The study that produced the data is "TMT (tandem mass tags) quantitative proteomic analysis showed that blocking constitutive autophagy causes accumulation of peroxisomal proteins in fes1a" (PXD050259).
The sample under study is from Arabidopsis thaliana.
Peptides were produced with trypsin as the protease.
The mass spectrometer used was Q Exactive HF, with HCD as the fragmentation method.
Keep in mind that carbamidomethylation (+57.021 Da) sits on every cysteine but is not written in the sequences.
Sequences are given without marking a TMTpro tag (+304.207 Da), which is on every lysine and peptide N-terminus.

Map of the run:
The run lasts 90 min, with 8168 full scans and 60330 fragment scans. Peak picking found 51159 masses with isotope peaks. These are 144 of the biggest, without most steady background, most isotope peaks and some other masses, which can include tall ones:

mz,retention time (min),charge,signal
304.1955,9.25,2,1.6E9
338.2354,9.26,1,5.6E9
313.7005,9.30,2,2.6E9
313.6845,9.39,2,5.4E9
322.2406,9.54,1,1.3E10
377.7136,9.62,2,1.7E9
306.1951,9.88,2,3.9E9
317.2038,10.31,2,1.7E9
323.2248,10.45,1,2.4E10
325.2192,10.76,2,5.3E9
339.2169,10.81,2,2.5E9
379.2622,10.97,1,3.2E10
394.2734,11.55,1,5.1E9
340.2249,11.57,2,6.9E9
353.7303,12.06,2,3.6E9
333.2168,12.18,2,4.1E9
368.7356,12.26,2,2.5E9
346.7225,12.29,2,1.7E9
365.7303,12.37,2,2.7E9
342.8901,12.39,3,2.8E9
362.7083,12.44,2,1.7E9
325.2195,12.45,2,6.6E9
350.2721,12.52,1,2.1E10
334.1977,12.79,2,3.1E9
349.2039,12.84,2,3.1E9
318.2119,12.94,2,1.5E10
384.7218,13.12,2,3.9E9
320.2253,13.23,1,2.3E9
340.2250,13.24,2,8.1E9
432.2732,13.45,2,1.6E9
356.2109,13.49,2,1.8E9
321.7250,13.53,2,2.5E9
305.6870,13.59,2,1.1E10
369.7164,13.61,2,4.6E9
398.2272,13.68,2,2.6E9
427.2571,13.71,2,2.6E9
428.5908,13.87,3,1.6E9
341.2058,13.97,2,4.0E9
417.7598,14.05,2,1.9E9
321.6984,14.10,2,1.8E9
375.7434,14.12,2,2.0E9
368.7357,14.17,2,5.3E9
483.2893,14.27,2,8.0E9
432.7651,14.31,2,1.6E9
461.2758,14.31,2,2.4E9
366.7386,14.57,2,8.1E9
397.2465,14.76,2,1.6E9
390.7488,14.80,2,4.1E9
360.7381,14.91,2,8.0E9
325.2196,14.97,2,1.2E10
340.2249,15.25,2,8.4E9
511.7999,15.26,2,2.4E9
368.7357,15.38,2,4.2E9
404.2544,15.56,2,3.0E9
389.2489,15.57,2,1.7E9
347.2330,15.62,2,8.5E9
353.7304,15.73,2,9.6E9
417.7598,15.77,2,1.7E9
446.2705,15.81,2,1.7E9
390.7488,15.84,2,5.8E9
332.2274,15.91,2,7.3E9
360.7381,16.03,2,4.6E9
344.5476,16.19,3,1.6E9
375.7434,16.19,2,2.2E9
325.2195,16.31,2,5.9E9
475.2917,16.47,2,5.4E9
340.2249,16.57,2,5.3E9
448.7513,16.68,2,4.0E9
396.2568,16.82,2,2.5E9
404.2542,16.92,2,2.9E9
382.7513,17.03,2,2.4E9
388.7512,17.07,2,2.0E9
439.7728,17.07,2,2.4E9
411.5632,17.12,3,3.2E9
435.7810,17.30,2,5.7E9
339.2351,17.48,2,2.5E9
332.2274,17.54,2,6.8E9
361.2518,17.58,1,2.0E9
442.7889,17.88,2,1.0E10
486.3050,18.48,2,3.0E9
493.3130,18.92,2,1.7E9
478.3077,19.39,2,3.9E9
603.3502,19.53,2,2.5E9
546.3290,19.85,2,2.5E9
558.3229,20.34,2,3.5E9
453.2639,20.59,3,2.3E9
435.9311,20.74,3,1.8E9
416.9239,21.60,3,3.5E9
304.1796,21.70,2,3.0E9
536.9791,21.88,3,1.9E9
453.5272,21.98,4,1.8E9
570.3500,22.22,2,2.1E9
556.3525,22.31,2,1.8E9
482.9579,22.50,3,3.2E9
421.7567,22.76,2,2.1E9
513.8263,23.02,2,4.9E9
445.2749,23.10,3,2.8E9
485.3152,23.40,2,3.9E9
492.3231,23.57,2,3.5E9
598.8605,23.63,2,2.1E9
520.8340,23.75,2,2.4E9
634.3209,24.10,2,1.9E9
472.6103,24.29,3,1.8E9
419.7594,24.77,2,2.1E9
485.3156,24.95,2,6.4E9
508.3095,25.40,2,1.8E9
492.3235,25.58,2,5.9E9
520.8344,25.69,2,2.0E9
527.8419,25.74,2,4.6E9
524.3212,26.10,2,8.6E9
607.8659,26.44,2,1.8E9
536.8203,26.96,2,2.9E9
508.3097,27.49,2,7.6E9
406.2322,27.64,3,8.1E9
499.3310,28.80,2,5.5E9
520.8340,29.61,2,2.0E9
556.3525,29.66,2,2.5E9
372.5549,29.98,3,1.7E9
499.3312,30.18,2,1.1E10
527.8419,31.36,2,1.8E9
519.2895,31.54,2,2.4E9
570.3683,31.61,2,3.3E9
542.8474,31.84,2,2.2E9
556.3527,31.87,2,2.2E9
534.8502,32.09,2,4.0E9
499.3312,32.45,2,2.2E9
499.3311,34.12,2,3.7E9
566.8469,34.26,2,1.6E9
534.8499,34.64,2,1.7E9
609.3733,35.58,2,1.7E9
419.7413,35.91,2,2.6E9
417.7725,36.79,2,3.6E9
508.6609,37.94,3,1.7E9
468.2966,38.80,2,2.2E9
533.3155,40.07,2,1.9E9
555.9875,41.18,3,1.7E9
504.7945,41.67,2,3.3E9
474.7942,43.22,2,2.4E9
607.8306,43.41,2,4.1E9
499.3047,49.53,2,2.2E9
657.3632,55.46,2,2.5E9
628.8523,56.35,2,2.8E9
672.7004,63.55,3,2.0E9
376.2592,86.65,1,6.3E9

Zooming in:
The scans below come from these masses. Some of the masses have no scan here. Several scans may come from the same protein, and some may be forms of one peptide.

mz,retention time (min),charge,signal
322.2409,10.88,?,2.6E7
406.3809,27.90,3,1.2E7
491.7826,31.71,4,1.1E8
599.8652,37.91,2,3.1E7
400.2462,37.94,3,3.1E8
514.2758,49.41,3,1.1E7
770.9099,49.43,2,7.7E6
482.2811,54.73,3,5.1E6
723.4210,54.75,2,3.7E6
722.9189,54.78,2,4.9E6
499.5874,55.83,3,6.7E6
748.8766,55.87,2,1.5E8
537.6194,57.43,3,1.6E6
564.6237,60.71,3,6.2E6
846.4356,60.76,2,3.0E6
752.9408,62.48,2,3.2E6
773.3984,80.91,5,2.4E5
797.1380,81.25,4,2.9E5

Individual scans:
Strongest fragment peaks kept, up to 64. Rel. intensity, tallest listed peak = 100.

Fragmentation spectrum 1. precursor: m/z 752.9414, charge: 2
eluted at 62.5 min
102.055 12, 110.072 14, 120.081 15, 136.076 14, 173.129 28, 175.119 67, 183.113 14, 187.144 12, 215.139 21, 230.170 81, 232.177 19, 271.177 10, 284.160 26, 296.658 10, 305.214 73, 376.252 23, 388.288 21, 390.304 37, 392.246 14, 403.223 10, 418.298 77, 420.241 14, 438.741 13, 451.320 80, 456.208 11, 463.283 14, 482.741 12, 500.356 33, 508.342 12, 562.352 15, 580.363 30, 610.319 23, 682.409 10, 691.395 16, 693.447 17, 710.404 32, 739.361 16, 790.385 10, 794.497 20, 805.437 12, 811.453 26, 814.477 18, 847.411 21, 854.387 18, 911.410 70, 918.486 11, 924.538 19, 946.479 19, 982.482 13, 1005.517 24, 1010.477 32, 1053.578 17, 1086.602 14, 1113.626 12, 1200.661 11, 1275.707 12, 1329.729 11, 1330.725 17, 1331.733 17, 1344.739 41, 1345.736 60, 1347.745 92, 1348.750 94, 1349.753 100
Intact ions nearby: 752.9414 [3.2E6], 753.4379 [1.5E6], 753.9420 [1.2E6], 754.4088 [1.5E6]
Call: SGLENAEVLIR (prob. 0.90)
From: Vesicle transport v-SNARE 11 (VTI11, Q9SEL6)
Identified fragments:
- immonium E, 102.06
- y1+, 175.12
- y2-NH3+, 271.18
- whole tag, 305.21
- b1+, 392.25
- y4+, 500.36
- b3+, 562.35
- b4+, 691.40
- b5+, 805.44
- y7+, 814.48
- b7+, 1005.52
- y10+, 1113.63
Likely interfering peptide: LYETLEK/2 at m/z 752.45, with y1+ 451.32, y2+ 580.36, y3+ 693.45, b3+ 710.40, y4+ 794.50, b4+ 811.45, b5+ 924.54, b6+ 1053.58, y6+ 1086.60

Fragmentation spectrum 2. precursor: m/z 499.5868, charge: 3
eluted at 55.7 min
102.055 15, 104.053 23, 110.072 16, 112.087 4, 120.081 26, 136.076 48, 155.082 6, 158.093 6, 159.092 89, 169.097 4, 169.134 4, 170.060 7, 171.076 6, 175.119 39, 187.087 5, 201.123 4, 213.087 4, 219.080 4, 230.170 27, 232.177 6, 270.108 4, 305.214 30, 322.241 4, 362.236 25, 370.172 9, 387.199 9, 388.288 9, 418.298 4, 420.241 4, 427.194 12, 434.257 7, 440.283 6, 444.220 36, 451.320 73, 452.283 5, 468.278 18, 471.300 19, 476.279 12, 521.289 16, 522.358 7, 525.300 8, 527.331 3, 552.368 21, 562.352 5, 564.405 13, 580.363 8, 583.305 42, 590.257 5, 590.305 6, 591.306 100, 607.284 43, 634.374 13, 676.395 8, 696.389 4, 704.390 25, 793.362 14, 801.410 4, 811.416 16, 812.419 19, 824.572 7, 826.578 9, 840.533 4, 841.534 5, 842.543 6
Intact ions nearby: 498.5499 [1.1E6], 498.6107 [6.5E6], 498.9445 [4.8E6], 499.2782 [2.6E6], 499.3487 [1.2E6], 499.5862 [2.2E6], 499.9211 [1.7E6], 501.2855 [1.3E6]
Call: GNDLWYGPDR (prob. 0.99)
From: Chlorophyll a-b binding protein 3, chloroplastic (LHCB3, Q9S7M0)
Identified fragments:
- immonium R-NH3, 112.09
- immonium Y, 136.08
- internal-GP, 155.08
- y1-NH3+, 158.09
- immonium W, 159.09
- y1+, 175.12
- internal-PD, 213.09
- internal-GPD, 270.11
- whole tag, 305.21
- b1+, 362.24
- y3-NH3+, 370.17
- y3+, 387.20
- y4-NH3+, 427.19
- y4+, 444.22
- b2+, 476.28
- y5-NH3+, 590.26
- b3+, 591.31
- y5+, 607.28
- a4+, 676.40
- b4+, 704.39
- y6+, 793.36

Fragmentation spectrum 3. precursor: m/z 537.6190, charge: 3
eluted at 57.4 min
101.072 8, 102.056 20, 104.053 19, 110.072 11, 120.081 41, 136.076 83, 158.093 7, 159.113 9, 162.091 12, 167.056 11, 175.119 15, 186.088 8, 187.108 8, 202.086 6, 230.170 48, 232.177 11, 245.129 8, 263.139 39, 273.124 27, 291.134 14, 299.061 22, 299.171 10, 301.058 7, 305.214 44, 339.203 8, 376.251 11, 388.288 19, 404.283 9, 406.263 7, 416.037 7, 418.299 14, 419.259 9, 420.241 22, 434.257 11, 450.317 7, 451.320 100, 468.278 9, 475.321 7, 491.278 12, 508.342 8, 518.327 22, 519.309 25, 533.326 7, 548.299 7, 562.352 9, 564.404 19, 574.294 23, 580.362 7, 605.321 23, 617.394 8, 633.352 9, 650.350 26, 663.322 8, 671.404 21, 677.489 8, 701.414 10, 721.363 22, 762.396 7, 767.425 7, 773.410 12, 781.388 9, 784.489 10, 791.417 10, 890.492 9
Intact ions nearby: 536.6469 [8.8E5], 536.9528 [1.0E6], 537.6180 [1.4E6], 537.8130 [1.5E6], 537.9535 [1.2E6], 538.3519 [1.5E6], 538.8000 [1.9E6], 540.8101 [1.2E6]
Call: DVMMEYSK (prob. 0.70)
From: 1-aminocyclopropane-1-carboxylate oxidase homolog 2 (At1g06640, Q9C5K7), if the peptide is right
Identified fragments:
- immonium E, 102.06
- immonium M, 104.05
- immonium Y, 136.08
- whole tag, 305.21
- b1+, 420.24
- y1+, 451.32
- b2+, 519.31
- b3+, 650.35
- y3+, 701.41
- b4+, 781.39

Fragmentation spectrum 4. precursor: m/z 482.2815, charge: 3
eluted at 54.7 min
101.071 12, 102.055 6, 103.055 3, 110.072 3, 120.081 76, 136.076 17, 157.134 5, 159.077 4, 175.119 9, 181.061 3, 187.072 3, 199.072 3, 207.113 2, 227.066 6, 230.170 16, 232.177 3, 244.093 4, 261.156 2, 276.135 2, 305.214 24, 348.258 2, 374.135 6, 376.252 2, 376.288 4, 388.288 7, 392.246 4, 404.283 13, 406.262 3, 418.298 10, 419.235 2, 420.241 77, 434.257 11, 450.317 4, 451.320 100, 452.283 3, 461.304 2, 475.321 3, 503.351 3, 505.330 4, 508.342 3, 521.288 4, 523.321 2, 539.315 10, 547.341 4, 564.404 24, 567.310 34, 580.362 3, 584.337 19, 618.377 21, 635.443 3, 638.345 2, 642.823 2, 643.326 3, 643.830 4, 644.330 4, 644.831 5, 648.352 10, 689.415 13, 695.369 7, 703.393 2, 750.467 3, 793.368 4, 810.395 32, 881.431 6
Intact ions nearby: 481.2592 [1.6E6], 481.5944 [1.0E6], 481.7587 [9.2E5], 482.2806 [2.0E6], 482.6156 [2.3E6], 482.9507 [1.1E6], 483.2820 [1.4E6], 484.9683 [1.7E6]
Call: DFQDAIK (prob. 0.99)
From: 1-aminocyclopropane-1-carboxylate oxidase homolog 2 (At1g06640, Q9C5K7) (or a close relative)
Identified fragments:
- immonium Q, 101.07
- immonium F, 120.08
- internal-DA-CO, 159.08
- internal-DA, 187.07
- internal-QD, 244.09
- internal-FQ, 276.14
- whole tag, 305.21
- a1+, 392.25
- b1+, 420.24
- y1+, 451.32
- a2+, 539.32
- y2+, 564.40
- b2+, 567.31
- y3+, 635.44
- b3+, 695.37
- y4+, 750.47
- b4-NH3+, 793.37
- b4+, 810.40
- b5+, 881.43

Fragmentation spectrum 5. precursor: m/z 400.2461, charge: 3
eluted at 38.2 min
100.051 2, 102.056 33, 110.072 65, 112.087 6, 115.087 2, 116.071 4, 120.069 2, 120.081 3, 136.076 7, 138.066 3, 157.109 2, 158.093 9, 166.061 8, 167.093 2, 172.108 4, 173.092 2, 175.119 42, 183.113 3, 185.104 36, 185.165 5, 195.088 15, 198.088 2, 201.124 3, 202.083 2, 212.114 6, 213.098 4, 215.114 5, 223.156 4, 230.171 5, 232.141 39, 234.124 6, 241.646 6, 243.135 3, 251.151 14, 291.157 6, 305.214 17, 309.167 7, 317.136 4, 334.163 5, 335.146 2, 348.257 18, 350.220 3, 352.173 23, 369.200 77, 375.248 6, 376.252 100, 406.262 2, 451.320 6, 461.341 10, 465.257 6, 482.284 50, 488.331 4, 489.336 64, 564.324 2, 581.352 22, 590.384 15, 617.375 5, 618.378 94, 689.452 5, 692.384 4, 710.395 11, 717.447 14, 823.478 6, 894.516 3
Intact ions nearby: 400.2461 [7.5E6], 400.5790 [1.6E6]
Call: ALEVIHGR (prob. 0.99)
From: Chlorophyll a-b binding protein 3, chloroplastic (LHCB3, Q9S7M0)
Identified fragments:
- immonium E, 102.06
- immonium H, 110.07
- immonium R-NH3, 112.09
- y1-H2O+, 157.11
- y1-NH3+, 158.09
- internal-HG-CO, 167.09
- y1+, 175.12
- y3++, 185.10
- internal-HG, 195.09
- y2-NH3+, 215.11
- internal-IH-CO, 223.16
- y2+, 232.14
- y4++, 241.65
- internal-LE, 243.14
- internal-IH, 251.15
- whole tag, 305.21
- a1+, 348.26
- internal-VIH, 350.22
- y3-NH3+, 352.17
- y3+, 369.20
- b1+, 376.25
- a2+, 461.34
- y4-NH3+, 465.26
- y4+, 482.28
- b2+, 489.34
- y5-NH3+, 564.32
- y5+, 581.35
- a3+, 590.38
- b3+, 618.38
- a4+, 689.45
- y6-H2O+, 692.38
- y6+, 710.40
- b4+, 717.45
- y7+, 823.48

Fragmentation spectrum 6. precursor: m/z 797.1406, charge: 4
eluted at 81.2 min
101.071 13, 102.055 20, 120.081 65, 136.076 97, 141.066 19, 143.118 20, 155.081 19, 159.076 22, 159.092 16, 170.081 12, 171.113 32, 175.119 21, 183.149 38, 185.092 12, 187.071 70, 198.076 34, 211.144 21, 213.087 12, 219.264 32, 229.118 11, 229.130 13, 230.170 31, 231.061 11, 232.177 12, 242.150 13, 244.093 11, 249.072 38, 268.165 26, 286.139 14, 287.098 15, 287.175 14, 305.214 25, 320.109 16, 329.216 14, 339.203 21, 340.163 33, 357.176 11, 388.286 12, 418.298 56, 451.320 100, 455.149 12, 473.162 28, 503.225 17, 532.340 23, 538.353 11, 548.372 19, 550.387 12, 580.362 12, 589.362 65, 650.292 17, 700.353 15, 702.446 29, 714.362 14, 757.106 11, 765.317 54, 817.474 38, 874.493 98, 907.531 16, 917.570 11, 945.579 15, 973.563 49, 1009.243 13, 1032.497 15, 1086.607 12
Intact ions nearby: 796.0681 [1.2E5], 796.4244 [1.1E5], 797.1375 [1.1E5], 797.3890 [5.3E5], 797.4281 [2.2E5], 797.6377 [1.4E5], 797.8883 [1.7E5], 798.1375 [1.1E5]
Call: INGLDGVGEGNDLYPGGQYFDPLGLADD (prob. 0.90)
From: Chlorophyll a-b binding protein 3, chloroplastic (LHCB3, Q9S7M0)
Identified fragments:
- immonium Q, 101.07
- immonium E, 102.06
- immonium F, 120.08
- immonium Y, 136.08
- y2-H2O+, 231.06
- internal-GLA, 242.15
- internal-GEG, 244.09
- y2+, 249.07
- internal-PLG, 268.17
- internal-GLD, 286.14
- internal-GND, 287.10
- whole tag, 305.21
- y3+, 320.11
- internal-PGGQ, 340.16
- internal-GLAD, 357.18
- b1+, 418.30
- internal-PGGQY, 503.23
- b2+, 532.34
- b3+, 589.36
- internal-PGGQYF, 650.29
- y7+, 700.35
- b4+, 702.45
- b5+, 817.47
- b6+, 874.49
- b7+, 973.56

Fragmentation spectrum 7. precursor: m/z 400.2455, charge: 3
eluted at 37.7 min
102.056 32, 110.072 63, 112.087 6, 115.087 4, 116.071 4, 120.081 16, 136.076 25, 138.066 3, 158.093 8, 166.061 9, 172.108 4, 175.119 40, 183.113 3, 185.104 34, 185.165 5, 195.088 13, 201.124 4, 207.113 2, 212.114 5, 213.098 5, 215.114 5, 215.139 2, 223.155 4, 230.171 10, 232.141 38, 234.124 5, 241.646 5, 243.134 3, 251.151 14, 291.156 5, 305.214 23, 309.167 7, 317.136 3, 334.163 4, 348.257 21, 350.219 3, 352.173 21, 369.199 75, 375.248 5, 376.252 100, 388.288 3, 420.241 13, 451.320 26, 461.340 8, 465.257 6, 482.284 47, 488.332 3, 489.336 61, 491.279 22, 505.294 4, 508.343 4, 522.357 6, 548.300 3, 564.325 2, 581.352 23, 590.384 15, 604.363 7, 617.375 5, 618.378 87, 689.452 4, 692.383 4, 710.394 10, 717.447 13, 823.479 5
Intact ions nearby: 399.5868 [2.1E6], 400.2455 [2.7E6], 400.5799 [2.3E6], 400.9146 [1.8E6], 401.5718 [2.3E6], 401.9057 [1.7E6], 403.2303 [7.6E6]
The same precursor as scan 5. Shared peaks include that scan's y2+, y3+, y3++, y4+, y4++, y5+, y6+ and y7+.
Call: ALEVIHGR (prob. 0.99)
From: Chlorophyll a-b binding protein 3, chloroplastic (LHCB3, Q9S7M0)
Identified fragments:
- immonium E, 102.06
- immonium H, 110.07
- immonium R-NH3, 112.09
- y1-NH3+, 158.09
- y1+, 175.12
- y3++, 185.10
- internal-HG, 195.09
- y2-NH3+, 215.11
- internal-LE-CO, 215.14
- internal-IH-CO, 223.16
- y2+, 232.14
- y4++, 241.65
- internal-LE, 243.13
- internal-IH, 251.15
- whole tag, 305.21
- a1+, 348.26
- internal-VIH, 350.22
- y3-NH3+, 352.17
- y3+, 369.20
- b1+, 376.25
- a2+, 461.34
- y4-NH3+, 465.26
- y4+, 482.28
- b2+, 489.34
- y5-NH3+, 564.33
- y5+, 581.35
- a3+, 590.38
- b3+, 618.38
- a4+, 689.45
- y6-H2O+, 692.38
- y6+, 710.39
- b4+, 717.45
- y7+, 823.48

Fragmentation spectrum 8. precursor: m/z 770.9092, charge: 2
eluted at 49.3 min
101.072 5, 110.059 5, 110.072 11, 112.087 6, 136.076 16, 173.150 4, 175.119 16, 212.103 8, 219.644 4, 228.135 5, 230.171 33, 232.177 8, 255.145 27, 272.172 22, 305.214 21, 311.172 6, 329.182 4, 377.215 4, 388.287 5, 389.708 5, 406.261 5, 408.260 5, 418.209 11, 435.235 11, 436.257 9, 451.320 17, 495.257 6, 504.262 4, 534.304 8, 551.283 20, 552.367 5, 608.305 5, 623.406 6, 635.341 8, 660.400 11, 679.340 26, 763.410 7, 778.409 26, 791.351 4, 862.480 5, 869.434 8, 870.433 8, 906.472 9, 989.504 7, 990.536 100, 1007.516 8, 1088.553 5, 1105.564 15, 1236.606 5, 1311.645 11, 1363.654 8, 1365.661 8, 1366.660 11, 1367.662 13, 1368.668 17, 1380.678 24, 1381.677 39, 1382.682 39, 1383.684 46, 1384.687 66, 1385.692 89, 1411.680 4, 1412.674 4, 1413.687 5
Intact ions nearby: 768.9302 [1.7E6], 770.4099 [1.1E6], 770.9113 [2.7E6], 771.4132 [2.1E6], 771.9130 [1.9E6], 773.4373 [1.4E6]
Call: MDGAVQTVYPR (prob. 0.99)
From: Protein CDI (CDI, Q9XIP8)
Identified fragments:
- immonium Q, 101.07
- immonium R-NH3, 112.09
- immonium Y, 136.08
- y1+, 175.12
- internal-GAV, 228.14
- y2-NH3+, 255.15
- y2+, 272.17
- whole tag, 305.21
- internal-VQT-H2O, 311.17
- internal-VQT, 329.18
- a1+, 408.26
- y3-NH3+, 418.21
- y3+, 435.24
- b1+, 436.26
- y4+, 534.30
- b2+, 551.28
- b3+, 608.31
- b4+, 679.34
- y6+, 763.41
- b5+, 778.41
- y7+, 862.48
- b6+, 906.47
- b7-H2O+, 989.50
- y9+, 990.54
- b7+, 1007.52
- y10+, 1105.56

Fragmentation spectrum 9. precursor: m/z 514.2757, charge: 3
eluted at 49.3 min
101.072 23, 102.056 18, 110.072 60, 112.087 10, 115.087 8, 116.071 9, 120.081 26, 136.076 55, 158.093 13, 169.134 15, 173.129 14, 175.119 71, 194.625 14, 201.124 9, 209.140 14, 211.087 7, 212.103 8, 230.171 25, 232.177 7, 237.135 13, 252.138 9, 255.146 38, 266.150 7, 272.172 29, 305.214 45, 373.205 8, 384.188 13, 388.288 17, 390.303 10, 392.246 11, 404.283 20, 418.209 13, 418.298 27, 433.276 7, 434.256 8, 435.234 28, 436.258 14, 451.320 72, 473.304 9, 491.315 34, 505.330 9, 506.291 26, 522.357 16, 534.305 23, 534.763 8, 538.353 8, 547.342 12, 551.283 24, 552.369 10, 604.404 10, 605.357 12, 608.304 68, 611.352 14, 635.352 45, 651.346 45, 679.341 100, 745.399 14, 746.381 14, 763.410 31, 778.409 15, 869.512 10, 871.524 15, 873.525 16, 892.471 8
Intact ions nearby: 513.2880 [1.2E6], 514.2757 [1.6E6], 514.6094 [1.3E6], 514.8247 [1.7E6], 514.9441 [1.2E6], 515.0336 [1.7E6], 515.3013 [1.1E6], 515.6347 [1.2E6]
The same neutral mass as scan 8, in a different charge state and at about the same time. Recurring here: scan 8's b3+, b4+, b5+, y1+, y2+, y3+, y4+ and y6+.
Call: MDGAVQTVYPR (prob. 0.99)
From: Protein CDI (CDI, Q9XIP8)
Identified fragments:
- immonium Q, 101.07
- immonium R-NH3, 112.09
- immonium Y, 136.08
- y1-NH3+, 158.09
- internal-TV-CO, 173.13
- y1+, 175.12
- internal-TV, 201.12
- y2-NH3+, 255.15
- y2+, 272.17
- whole tag, 305.21
- y6-H2O++, 373.21
- y3-NH3+, 418.21
- y3+, 435.23
- b1+, 436.26
- y4+, 534.31
- b2+, 551.28
- b3+, 608.30
- y5+, 635.35
- a4+, 651.35
- b4+, 679.34
- y6-H2O+, 745.40
- y6-NH3+, 746.38
- y6+, 763.41
- b5+, 778.41

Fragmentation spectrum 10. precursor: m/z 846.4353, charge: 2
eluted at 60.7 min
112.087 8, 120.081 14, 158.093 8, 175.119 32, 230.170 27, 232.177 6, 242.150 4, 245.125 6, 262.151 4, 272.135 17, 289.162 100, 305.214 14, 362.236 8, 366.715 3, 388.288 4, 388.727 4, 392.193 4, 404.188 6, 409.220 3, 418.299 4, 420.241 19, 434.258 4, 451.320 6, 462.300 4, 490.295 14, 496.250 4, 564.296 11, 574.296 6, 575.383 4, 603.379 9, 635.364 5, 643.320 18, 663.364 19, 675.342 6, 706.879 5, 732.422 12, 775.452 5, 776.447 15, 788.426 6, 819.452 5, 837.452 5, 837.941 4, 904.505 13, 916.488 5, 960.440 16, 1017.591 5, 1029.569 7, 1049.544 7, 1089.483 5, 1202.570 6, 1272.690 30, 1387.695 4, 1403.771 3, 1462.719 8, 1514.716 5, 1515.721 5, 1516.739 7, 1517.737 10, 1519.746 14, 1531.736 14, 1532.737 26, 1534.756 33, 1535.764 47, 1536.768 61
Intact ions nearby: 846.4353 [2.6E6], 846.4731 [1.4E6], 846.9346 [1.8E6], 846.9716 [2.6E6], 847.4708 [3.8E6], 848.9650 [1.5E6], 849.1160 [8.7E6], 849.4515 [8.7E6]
Call: GQLESTEFSFSR (prob. 0.99)
From: Protein CDI (CDI, Q9XIP8)
Identified fragments:
- immonium R-NH3, 112.09
- immonium F, 120.08
- y1-NH3+, 158.09
- y1+, 175.12
- y2-NH3+, 245.13
- y2+, 262.15
- whole tag, 305.21
- b1+, 362.24
- y3-NH3+, 392.19
- y3+, 409.22
- a2+, 462.30
- b2+, 490.30
- y4+, 496.25
- a3+, 575.38
- b3+, 603.38
- y5+, 643.32
- b4+, 732.42
- b5+, 819.45
- y8+, 960.44
- b7+, 1049.54
- y9+, 1089.48
- y10+, 1202.57
- b11+, 1517.74
Likely interfering peptide: DGSVLQLTAVDNR/2 at m/z 846.47, with y2+ 289.16, y3+ 404.19, b3+ 564.30, y5+ 574.30, b4+ 663.36, y6+ 675.34, b5+ 776.45, y7+ 788.43, b6+ 904.51, y8+ 916.49, b7+ 1017.59, y9+ 1029.57, y12+ 1272.69, b11+ 1403.77

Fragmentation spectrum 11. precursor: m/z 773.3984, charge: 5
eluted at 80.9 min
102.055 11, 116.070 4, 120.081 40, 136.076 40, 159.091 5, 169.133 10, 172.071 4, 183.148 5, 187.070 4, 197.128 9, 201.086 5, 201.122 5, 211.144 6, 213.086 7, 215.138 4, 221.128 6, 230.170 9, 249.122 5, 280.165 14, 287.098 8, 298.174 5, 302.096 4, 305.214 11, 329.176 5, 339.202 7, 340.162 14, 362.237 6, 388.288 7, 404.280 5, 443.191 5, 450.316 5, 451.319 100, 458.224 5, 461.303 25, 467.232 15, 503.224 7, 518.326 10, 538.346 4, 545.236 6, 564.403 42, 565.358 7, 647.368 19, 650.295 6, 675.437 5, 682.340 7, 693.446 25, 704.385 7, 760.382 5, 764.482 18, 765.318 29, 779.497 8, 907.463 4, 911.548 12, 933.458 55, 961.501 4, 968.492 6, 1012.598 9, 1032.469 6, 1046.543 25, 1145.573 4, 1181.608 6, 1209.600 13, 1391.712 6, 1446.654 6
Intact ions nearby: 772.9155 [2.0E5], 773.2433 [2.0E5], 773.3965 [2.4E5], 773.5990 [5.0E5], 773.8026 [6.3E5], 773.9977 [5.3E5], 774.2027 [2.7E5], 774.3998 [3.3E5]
Call: GVGEGNDLYPGGQYFDPLGLADDPVTFAELK (prob. 0.90)
From: Chlorophyll a-b binding protein 3, chloroplastic (LHCB3, Q9S7M0)
Identified fragments:
- immonium E, 102.06
- immonium F, 120.08
- immonium Y, 136.08
- internal-PV-CO, 169.13
- internal-GN, 172.07
- internal-PL-CO, 183.15
- internal-GE, 187.07
- internal-PV, 197.13
- internal-AE, 201.09
- internal-VT, 201.12
- internal-PL, 211.14
- internal-DP, 213.09
- internal-TF-CO, 221.13
- internal-TF, 249.12
- internal-PVT-H2O, 280.17
- internal-GND, 287.10
- internal-PVT, 298.17
- internal-ADD, 302.10
- whole tag, 305.21
- internal-PGGQ, 340.16
- b1+, 362.24
- y1+, 451.32
- b2+, 461.30
- internal-PGGQY, 503.22
- b3+, 518.33
- y2+, 564.40
- b4+, 647.37
- internal-PGGQYF, 650.30
- y3-H2O+, 675.44
- y3+, 693.45
- b5+, 704.39
- y4+, 764.48
- y5+, 911.55
- b7+, 933.46
- y6+, 1012.60
- b8+, 1046.54
- a9+, 1181.61
- b9+, 1209.60

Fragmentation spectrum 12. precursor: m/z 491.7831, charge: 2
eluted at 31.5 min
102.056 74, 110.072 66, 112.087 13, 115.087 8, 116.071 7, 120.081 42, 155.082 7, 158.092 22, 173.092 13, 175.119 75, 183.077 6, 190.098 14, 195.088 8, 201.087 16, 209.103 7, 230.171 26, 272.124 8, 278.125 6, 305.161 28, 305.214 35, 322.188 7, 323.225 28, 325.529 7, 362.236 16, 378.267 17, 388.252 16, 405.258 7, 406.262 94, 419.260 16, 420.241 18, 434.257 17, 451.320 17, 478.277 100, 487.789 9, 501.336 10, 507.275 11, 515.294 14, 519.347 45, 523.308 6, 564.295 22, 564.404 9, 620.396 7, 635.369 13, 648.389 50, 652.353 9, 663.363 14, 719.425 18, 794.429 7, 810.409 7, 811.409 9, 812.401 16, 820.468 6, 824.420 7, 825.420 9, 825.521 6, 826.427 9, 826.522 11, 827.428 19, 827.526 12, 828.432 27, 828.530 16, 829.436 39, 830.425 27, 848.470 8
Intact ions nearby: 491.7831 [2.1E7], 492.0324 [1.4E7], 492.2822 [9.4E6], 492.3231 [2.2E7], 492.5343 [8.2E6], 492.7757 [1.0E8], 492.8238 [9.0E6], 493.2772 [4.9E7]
Call: no confident match

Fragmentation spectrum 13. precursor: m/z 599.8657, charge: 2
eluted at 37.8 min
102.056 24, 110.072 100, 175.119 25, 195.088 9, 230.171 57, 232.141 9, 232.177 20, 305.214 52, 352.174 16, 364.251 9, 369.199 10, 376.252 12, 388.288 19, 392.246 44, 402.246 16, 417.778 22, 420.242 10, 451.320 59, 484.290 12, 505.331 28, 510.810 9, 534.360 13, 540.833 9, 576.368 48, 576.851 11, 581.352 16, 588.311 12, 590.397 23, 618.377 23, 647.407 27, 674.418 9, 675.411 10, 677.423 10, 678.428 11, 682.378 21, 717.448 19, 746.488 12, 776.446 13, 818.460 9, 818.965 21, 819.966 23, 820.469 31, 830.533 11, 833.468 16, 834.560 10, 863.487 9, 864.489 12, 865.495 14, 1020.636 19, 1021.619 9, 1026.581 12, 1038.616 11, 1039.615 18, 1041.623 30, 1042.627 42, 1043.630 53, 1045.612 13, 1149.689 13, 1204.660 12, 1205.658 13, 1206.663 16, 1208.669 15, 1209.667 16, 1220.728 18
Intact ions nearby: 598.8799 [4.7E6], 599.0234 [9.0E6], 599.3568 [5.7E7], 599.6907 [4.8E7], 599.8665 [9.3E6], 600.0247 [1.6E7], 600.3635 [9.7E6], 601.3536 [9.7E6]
Same neutral mass as scan 5, at another charge and at about the same time. Recurring here: scan 5's b1+, b3+, b4+, y1+, y2+, y3+ and y5+.
Call: ALEVIHGR (prob. 0.99)
From: Chlorophyll a-b binding protein 3, chloroplastic (LHCB3, Q9S7M0)
Identified fragments:
- immonium E, 102.06
- immonium H, 110.07
- y1+, 175.12
- y2+, 232.14
- whole tag, 305.21
- y3-NH3+, 352.17
- y3+, 369.20
- b1+, 376.25
- y5+, 581.35
- b3+, 618.38
- b4+, 717.45
- b5+, 830.53

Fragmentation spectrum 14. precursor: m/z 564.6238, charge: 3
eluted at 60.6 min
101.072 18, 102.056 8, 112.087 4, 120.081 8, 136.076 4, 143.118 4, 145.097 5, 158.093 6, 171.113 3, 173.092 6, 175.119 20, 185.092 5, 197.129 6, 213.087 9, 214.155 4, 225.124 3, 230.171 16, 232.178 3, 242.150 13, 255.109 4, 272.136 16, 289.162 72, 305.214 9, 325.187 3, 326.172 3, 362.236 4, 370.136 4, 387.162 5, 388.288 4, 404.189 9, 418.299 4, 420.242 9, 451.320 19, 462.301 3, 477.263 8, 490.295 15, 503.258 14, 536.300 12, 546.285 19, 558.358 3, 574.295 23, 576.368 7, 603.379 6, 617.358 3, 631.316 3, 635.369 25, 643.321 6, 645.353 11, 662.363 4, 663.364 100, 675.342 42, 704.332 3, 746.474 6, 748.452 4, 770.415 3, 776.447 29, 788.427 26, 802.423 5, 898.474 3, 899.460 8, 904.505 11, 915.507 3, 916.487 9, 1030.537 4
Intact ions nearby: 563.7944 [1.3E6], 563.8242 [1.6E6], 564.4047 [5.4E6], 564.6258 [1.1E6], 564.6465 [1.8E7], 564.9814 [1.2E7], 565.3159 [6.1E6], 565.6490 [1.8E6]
The same neutral mass as scan 10, at another charge and at about the same time. Shared peaks include scan 10's b1+, b2+, b3+, y1+ and y5+.
Call: GQLESTEFSFSR (prob. 0.90)
From: Protein CDI (CDI, Q9XIP8)
Identified fragments:
- immonium Q, 101.07
- immonium E, 102.06
- immonium R-NH3, 112.09
- immonium F, 120.08
- y1-NH3+, 158.09
- y1+, 175.12
- whole tag, 305.21
- b1+, 362.24
- a2+, 462.30
- b2+, 490.30
- b3+, 603.38
- y5+, 643.32
- b5-NH3+, 802.42
Likely interfering peptide: DGSVLQLTAVDNR/3 at m/z 564.65, with y2+ 289.16, y3+ 404.19, b2+ 477.26, y4+ 503.26, y5+ 574.30, b4+ 663.36, y6+ 675.34, b5+ 776.45, y7+ 788.43, b6+ 904.51, y8+ 916.49

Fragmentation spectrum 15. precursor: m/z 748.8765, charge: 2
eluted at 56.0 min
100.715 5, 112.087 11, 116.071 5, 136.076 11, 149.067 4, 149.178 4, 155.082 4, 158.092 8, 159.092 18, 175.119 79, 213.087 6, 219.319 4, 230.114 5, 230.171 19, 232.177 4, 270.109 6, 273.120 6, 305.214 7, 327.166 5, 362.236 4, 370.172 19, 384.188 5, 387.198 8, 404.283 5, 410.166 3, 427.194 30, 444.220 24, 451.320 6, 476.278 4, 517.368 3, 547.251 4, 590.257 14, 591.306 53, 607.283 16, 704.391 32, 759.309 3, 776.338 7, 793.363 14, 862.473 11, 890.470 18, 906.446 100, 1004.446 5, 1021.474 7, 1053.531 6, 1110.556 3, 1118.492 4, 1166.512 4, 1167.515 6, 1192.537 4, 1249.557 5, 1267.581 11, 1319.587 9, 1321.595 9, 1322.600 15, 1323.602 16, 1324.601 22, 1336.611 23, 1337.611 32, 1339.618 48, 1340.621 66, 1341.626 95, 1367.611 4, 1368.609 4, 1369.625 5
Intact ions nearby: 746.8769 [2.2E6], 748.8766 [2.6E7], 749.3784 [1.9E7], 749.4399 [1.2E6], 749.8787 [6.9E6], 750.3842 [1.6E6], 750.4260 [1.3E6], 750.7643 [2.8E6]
The same neutral mass as scan 2, at another charge and at about the same time. The peaks in common include scan 2's b2+, b3+, b4+, y1+, y3+, y4+, y5+ and y6+.
Call: GNDLWYGPDR (prob. 0.99)
From: Chlorophyll a-b binding protein 3, chloroplastic (LHCB3, Q9S7M0)
Identified fragments:
- immonium R-NH3, 112.09
- immonium Y, 136.08
- internal-GP, 155.08
- y1-NH3+, 158.09
- immonium W, 159.09
- y1+, 175.12
- internal-PD, 213.09
- internal-GPD, 270.11
- y2-NH3+, 273.12
- whole tag, 305.21
- b1+, 362.24
- y3-NH3+, 370.17
- y3+, 387.20
- y4-NH3+, 427.19
- y4+, 444.22
- b2+, 476.28
- y5-NH3+, 590.26
- b3+, 591.31
- y5+, 607.28
- b4+, 704.39
- y6-NH3+, 776.34
- y6+, 793.36
- a5+, 862.47
- b5+, 890.47
- y7+, 906.45
- y8-NH3+, 1004.45
- y8+, 1021.47
- b6+, 1053.53
- b7+, 1110.56
- y9-NH3+, 1118.49

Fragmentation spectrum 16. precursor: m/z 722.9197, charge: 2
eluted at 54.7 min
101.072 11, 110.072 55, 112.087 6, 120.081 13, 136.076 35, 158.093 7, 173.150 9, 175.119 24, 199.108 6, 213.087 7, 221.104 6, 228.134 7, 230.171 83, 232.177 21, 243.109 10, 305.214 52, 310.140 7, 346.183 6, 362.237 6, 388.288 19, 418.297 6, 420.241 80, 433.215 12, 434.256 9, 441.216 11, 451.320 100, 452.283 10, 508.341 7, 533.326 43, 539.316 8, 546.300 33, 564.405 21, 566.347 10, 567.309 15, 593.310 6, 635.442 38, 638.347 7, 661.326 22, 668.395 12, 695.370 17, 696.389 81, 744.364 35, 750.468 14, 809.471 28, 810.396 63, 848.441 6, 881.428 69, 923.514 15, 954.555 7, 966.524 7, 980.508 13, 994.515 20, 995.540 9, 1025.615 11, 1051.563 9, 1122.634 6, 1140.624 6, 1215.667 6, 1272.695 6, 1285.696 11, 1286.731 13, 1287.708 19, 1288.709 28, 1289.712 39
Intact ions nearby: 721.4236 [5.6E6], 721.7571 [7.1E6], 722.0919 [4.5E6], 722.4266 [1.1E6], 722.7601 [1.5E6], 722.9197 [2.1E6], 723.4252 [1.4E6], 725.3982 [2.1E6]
The same neutral mass as scan 4, at another charge and at about the same time. Shared peaks include scan 4's b2+, b3+, b4+, b5+, y1+, y2+, y3+ and y4+.
Call: DFQDAIK (prob. 0.99)
From: 1-aminocyclopropane-1-carboxylate oxidase homolog 2 (At1g06640, Q9C5K7) (or a close relative)
Identified fragments:
- immonium Q, 101.07
- immonium F, 120.08
- whole tag, 305.21
- b1+, 420.24
- y1+, 451.32
- a2+, 539.32
- y2+, 564.41
- b2+, 567.31
- y3+, 635.44
- b3+, 695.37
- y4+, 750.47
- b4+, 810.40
- b5+, 881.43
- a6+, 966.52
- b6+, 994.52
Likely interfering peptide: DLYINQAVHM[Oxidation]DISGNR/3 at m/z 722.70, with y1+ 175.12, y3+ 346.18, y4+ 433.22, b2+ 533.33, y5+ 546.30, y6+ 661.33, b3+ 696.39, b4+ 809.47, b5+ 923.51

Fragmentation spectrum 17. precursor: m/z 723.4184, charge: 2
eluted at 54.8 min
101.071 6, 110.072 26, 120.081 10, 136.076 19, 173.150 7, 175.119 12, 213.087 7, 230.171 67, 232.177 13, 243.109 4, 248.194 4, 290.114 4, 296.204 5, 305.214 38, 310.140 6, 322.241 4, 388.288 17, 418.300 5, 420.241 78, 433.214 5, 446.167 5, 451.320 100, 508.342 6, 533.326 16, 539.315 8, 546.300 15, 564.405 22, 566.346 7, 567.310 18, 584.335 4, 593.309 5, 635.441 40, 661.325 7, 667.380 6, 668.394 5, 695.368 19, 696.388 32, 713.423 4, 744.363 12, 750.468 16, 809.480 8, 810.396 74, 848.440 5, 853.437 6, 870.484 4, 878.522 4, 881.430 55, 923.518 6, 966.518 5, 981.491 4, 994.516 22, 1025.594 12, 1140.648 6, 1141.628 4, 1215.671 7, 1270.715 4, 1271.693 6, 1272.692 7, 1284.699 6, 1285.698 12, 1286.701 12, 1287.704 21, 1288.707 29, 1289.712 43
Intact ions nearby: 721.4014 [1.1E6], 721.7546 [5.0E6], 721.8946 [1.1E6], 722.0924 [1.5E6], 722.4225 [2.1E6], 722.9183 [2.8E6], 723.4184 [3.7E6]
Call: DFQDAIK isolated at M+1 (prob. 0.99)
From: 1-aminocyclopropane-1-carboxylate oxidase homolog 2 (At1g06640, Q9C5K7) (or a close relative)
Identified fragments:
- immonium Q, 101.07
- immonium F, 120.08
- whole tag, 305.21
- b1+, 420.24
- y1+, 451.32
- a2+, 539.32
- y2+, 564.41
- b2+, 567.31
- y3+, 635.44
- a3+, 667.38
- b3+, 695.37
- y4+, 750.47
- b4+, 810.40
- a5+, 853.44
- y5+, 878.52
- b5+, 881.43
- a6+, 966.52
- b6+, 994.52
- y6+, 1025.59

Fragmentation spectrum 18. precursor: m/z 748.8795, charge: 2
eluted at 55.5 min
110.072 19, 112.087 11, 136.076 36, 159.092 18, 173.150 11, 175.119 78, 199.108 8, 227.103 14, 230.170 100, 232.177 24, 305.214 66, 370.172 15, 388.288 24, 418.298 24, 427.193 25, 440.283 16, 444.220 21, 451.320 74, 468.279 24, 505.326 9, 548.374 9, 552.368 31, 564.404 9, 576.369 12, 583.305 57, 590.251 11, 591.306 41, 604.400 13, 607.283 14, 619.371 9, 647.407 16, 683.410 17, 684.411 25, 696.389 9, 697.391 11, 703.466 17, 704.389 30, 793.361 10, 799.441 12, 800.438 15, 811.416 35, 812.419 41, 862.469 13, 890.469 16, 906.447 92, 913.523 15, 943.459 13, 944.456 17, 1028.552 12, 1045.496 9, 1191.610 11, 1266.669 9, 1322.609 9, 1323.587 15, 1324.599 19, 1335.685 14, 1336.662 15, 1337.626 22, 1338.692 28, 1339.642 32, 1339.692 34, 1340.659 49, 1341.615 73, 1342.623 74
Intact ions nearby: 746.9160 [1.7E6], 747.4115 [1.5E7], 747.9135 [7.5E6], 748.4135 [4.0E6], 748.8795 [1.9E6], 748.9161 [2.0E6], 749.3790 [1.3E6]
The same neutral mass as scan 2, in a different charge state and at about the same time. The peaks in common include scan 2's b3+, b4+, y1+, y4+, y5+ and y6+.
Call: GNDLWYGPDR (prob. 0.99)
From: Chlorophyll a-b binding protein 3, chloroplastic (LHCB3, Q9S7M0)
Identified fragments:
- immonium R-NH3, 112.09
- immonium Y, 136.08
- immonium W, 159.09
- y1+, 175.12
- whole tag, 305.21
- y3-NH3+, 370.17
- y4-NH3+, 427.19
- y4+, 444.22
- y5-NH3+, 590.25
- b3+, 591.31
- y5+, 607.28
- b4+, 704.39
- y6+, 793.36
- a5+, 862.47
- b5+, 890.47
- y7+, 906.45

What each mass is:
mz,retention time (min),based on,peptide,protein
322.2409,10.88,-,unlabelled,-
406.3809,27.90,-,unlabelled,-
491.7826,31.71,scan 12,unlabelled,-
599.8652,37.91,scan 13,ALEVIHGR,LHCB3
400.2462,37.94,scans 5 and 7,ALEVIHGR,LHCB3
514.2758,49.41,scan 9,MDGAVQTVYPR,CDI
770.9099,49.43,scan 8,MDGAVQTVYPR,CDI
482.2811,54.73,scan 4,DFQDAIK,At1g06640 (or a close relative)
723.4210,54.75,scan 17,DFQDAIK isolated at M+1,At1g06640 (or a close relative)
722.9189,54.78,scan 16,DFQDAIK,At1g06640 (or a close relative)
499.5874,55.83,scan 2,GNDLWYGPDR,LHCB3
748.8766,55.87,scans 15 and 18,GNDLWYGPDR,LHCB3
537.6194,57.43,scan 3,DVMMEYSK (uncertain),"At1g06640, if the peptide is right"
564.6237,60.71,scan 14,GQLESTEFSFSR,CDI
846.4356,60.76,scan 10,GQLESTEFSFSR,CDI
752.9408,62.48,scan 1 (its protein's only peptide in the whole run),SGLENAEVLIR,VTI11 (rests on one peptide)
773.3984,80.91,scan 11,GVGEGNDLYPGGQYFDPLGLADDPVTFAELK,LHCB3
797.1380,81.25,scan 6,INGLDGVGEGNDLYPGGQYFDPLGLADD,LHCB3

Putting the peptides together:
- Scans 2, 5, 6, 7, 11, 13, 15 and 18: 4 peptides of Chlorophyll a-b binding protein 3, chloroplastic (LHCB3, Q9S7M0). These scans cover residues 43-52, 94-101 and 175-210 of its 265 residues.
- Scans 8, 9, 10 and 14: 2 peptides of Protein CDI (CDI, Q9XIP8). These scans cover residues 73-84 and 138-148 of its 259 residues.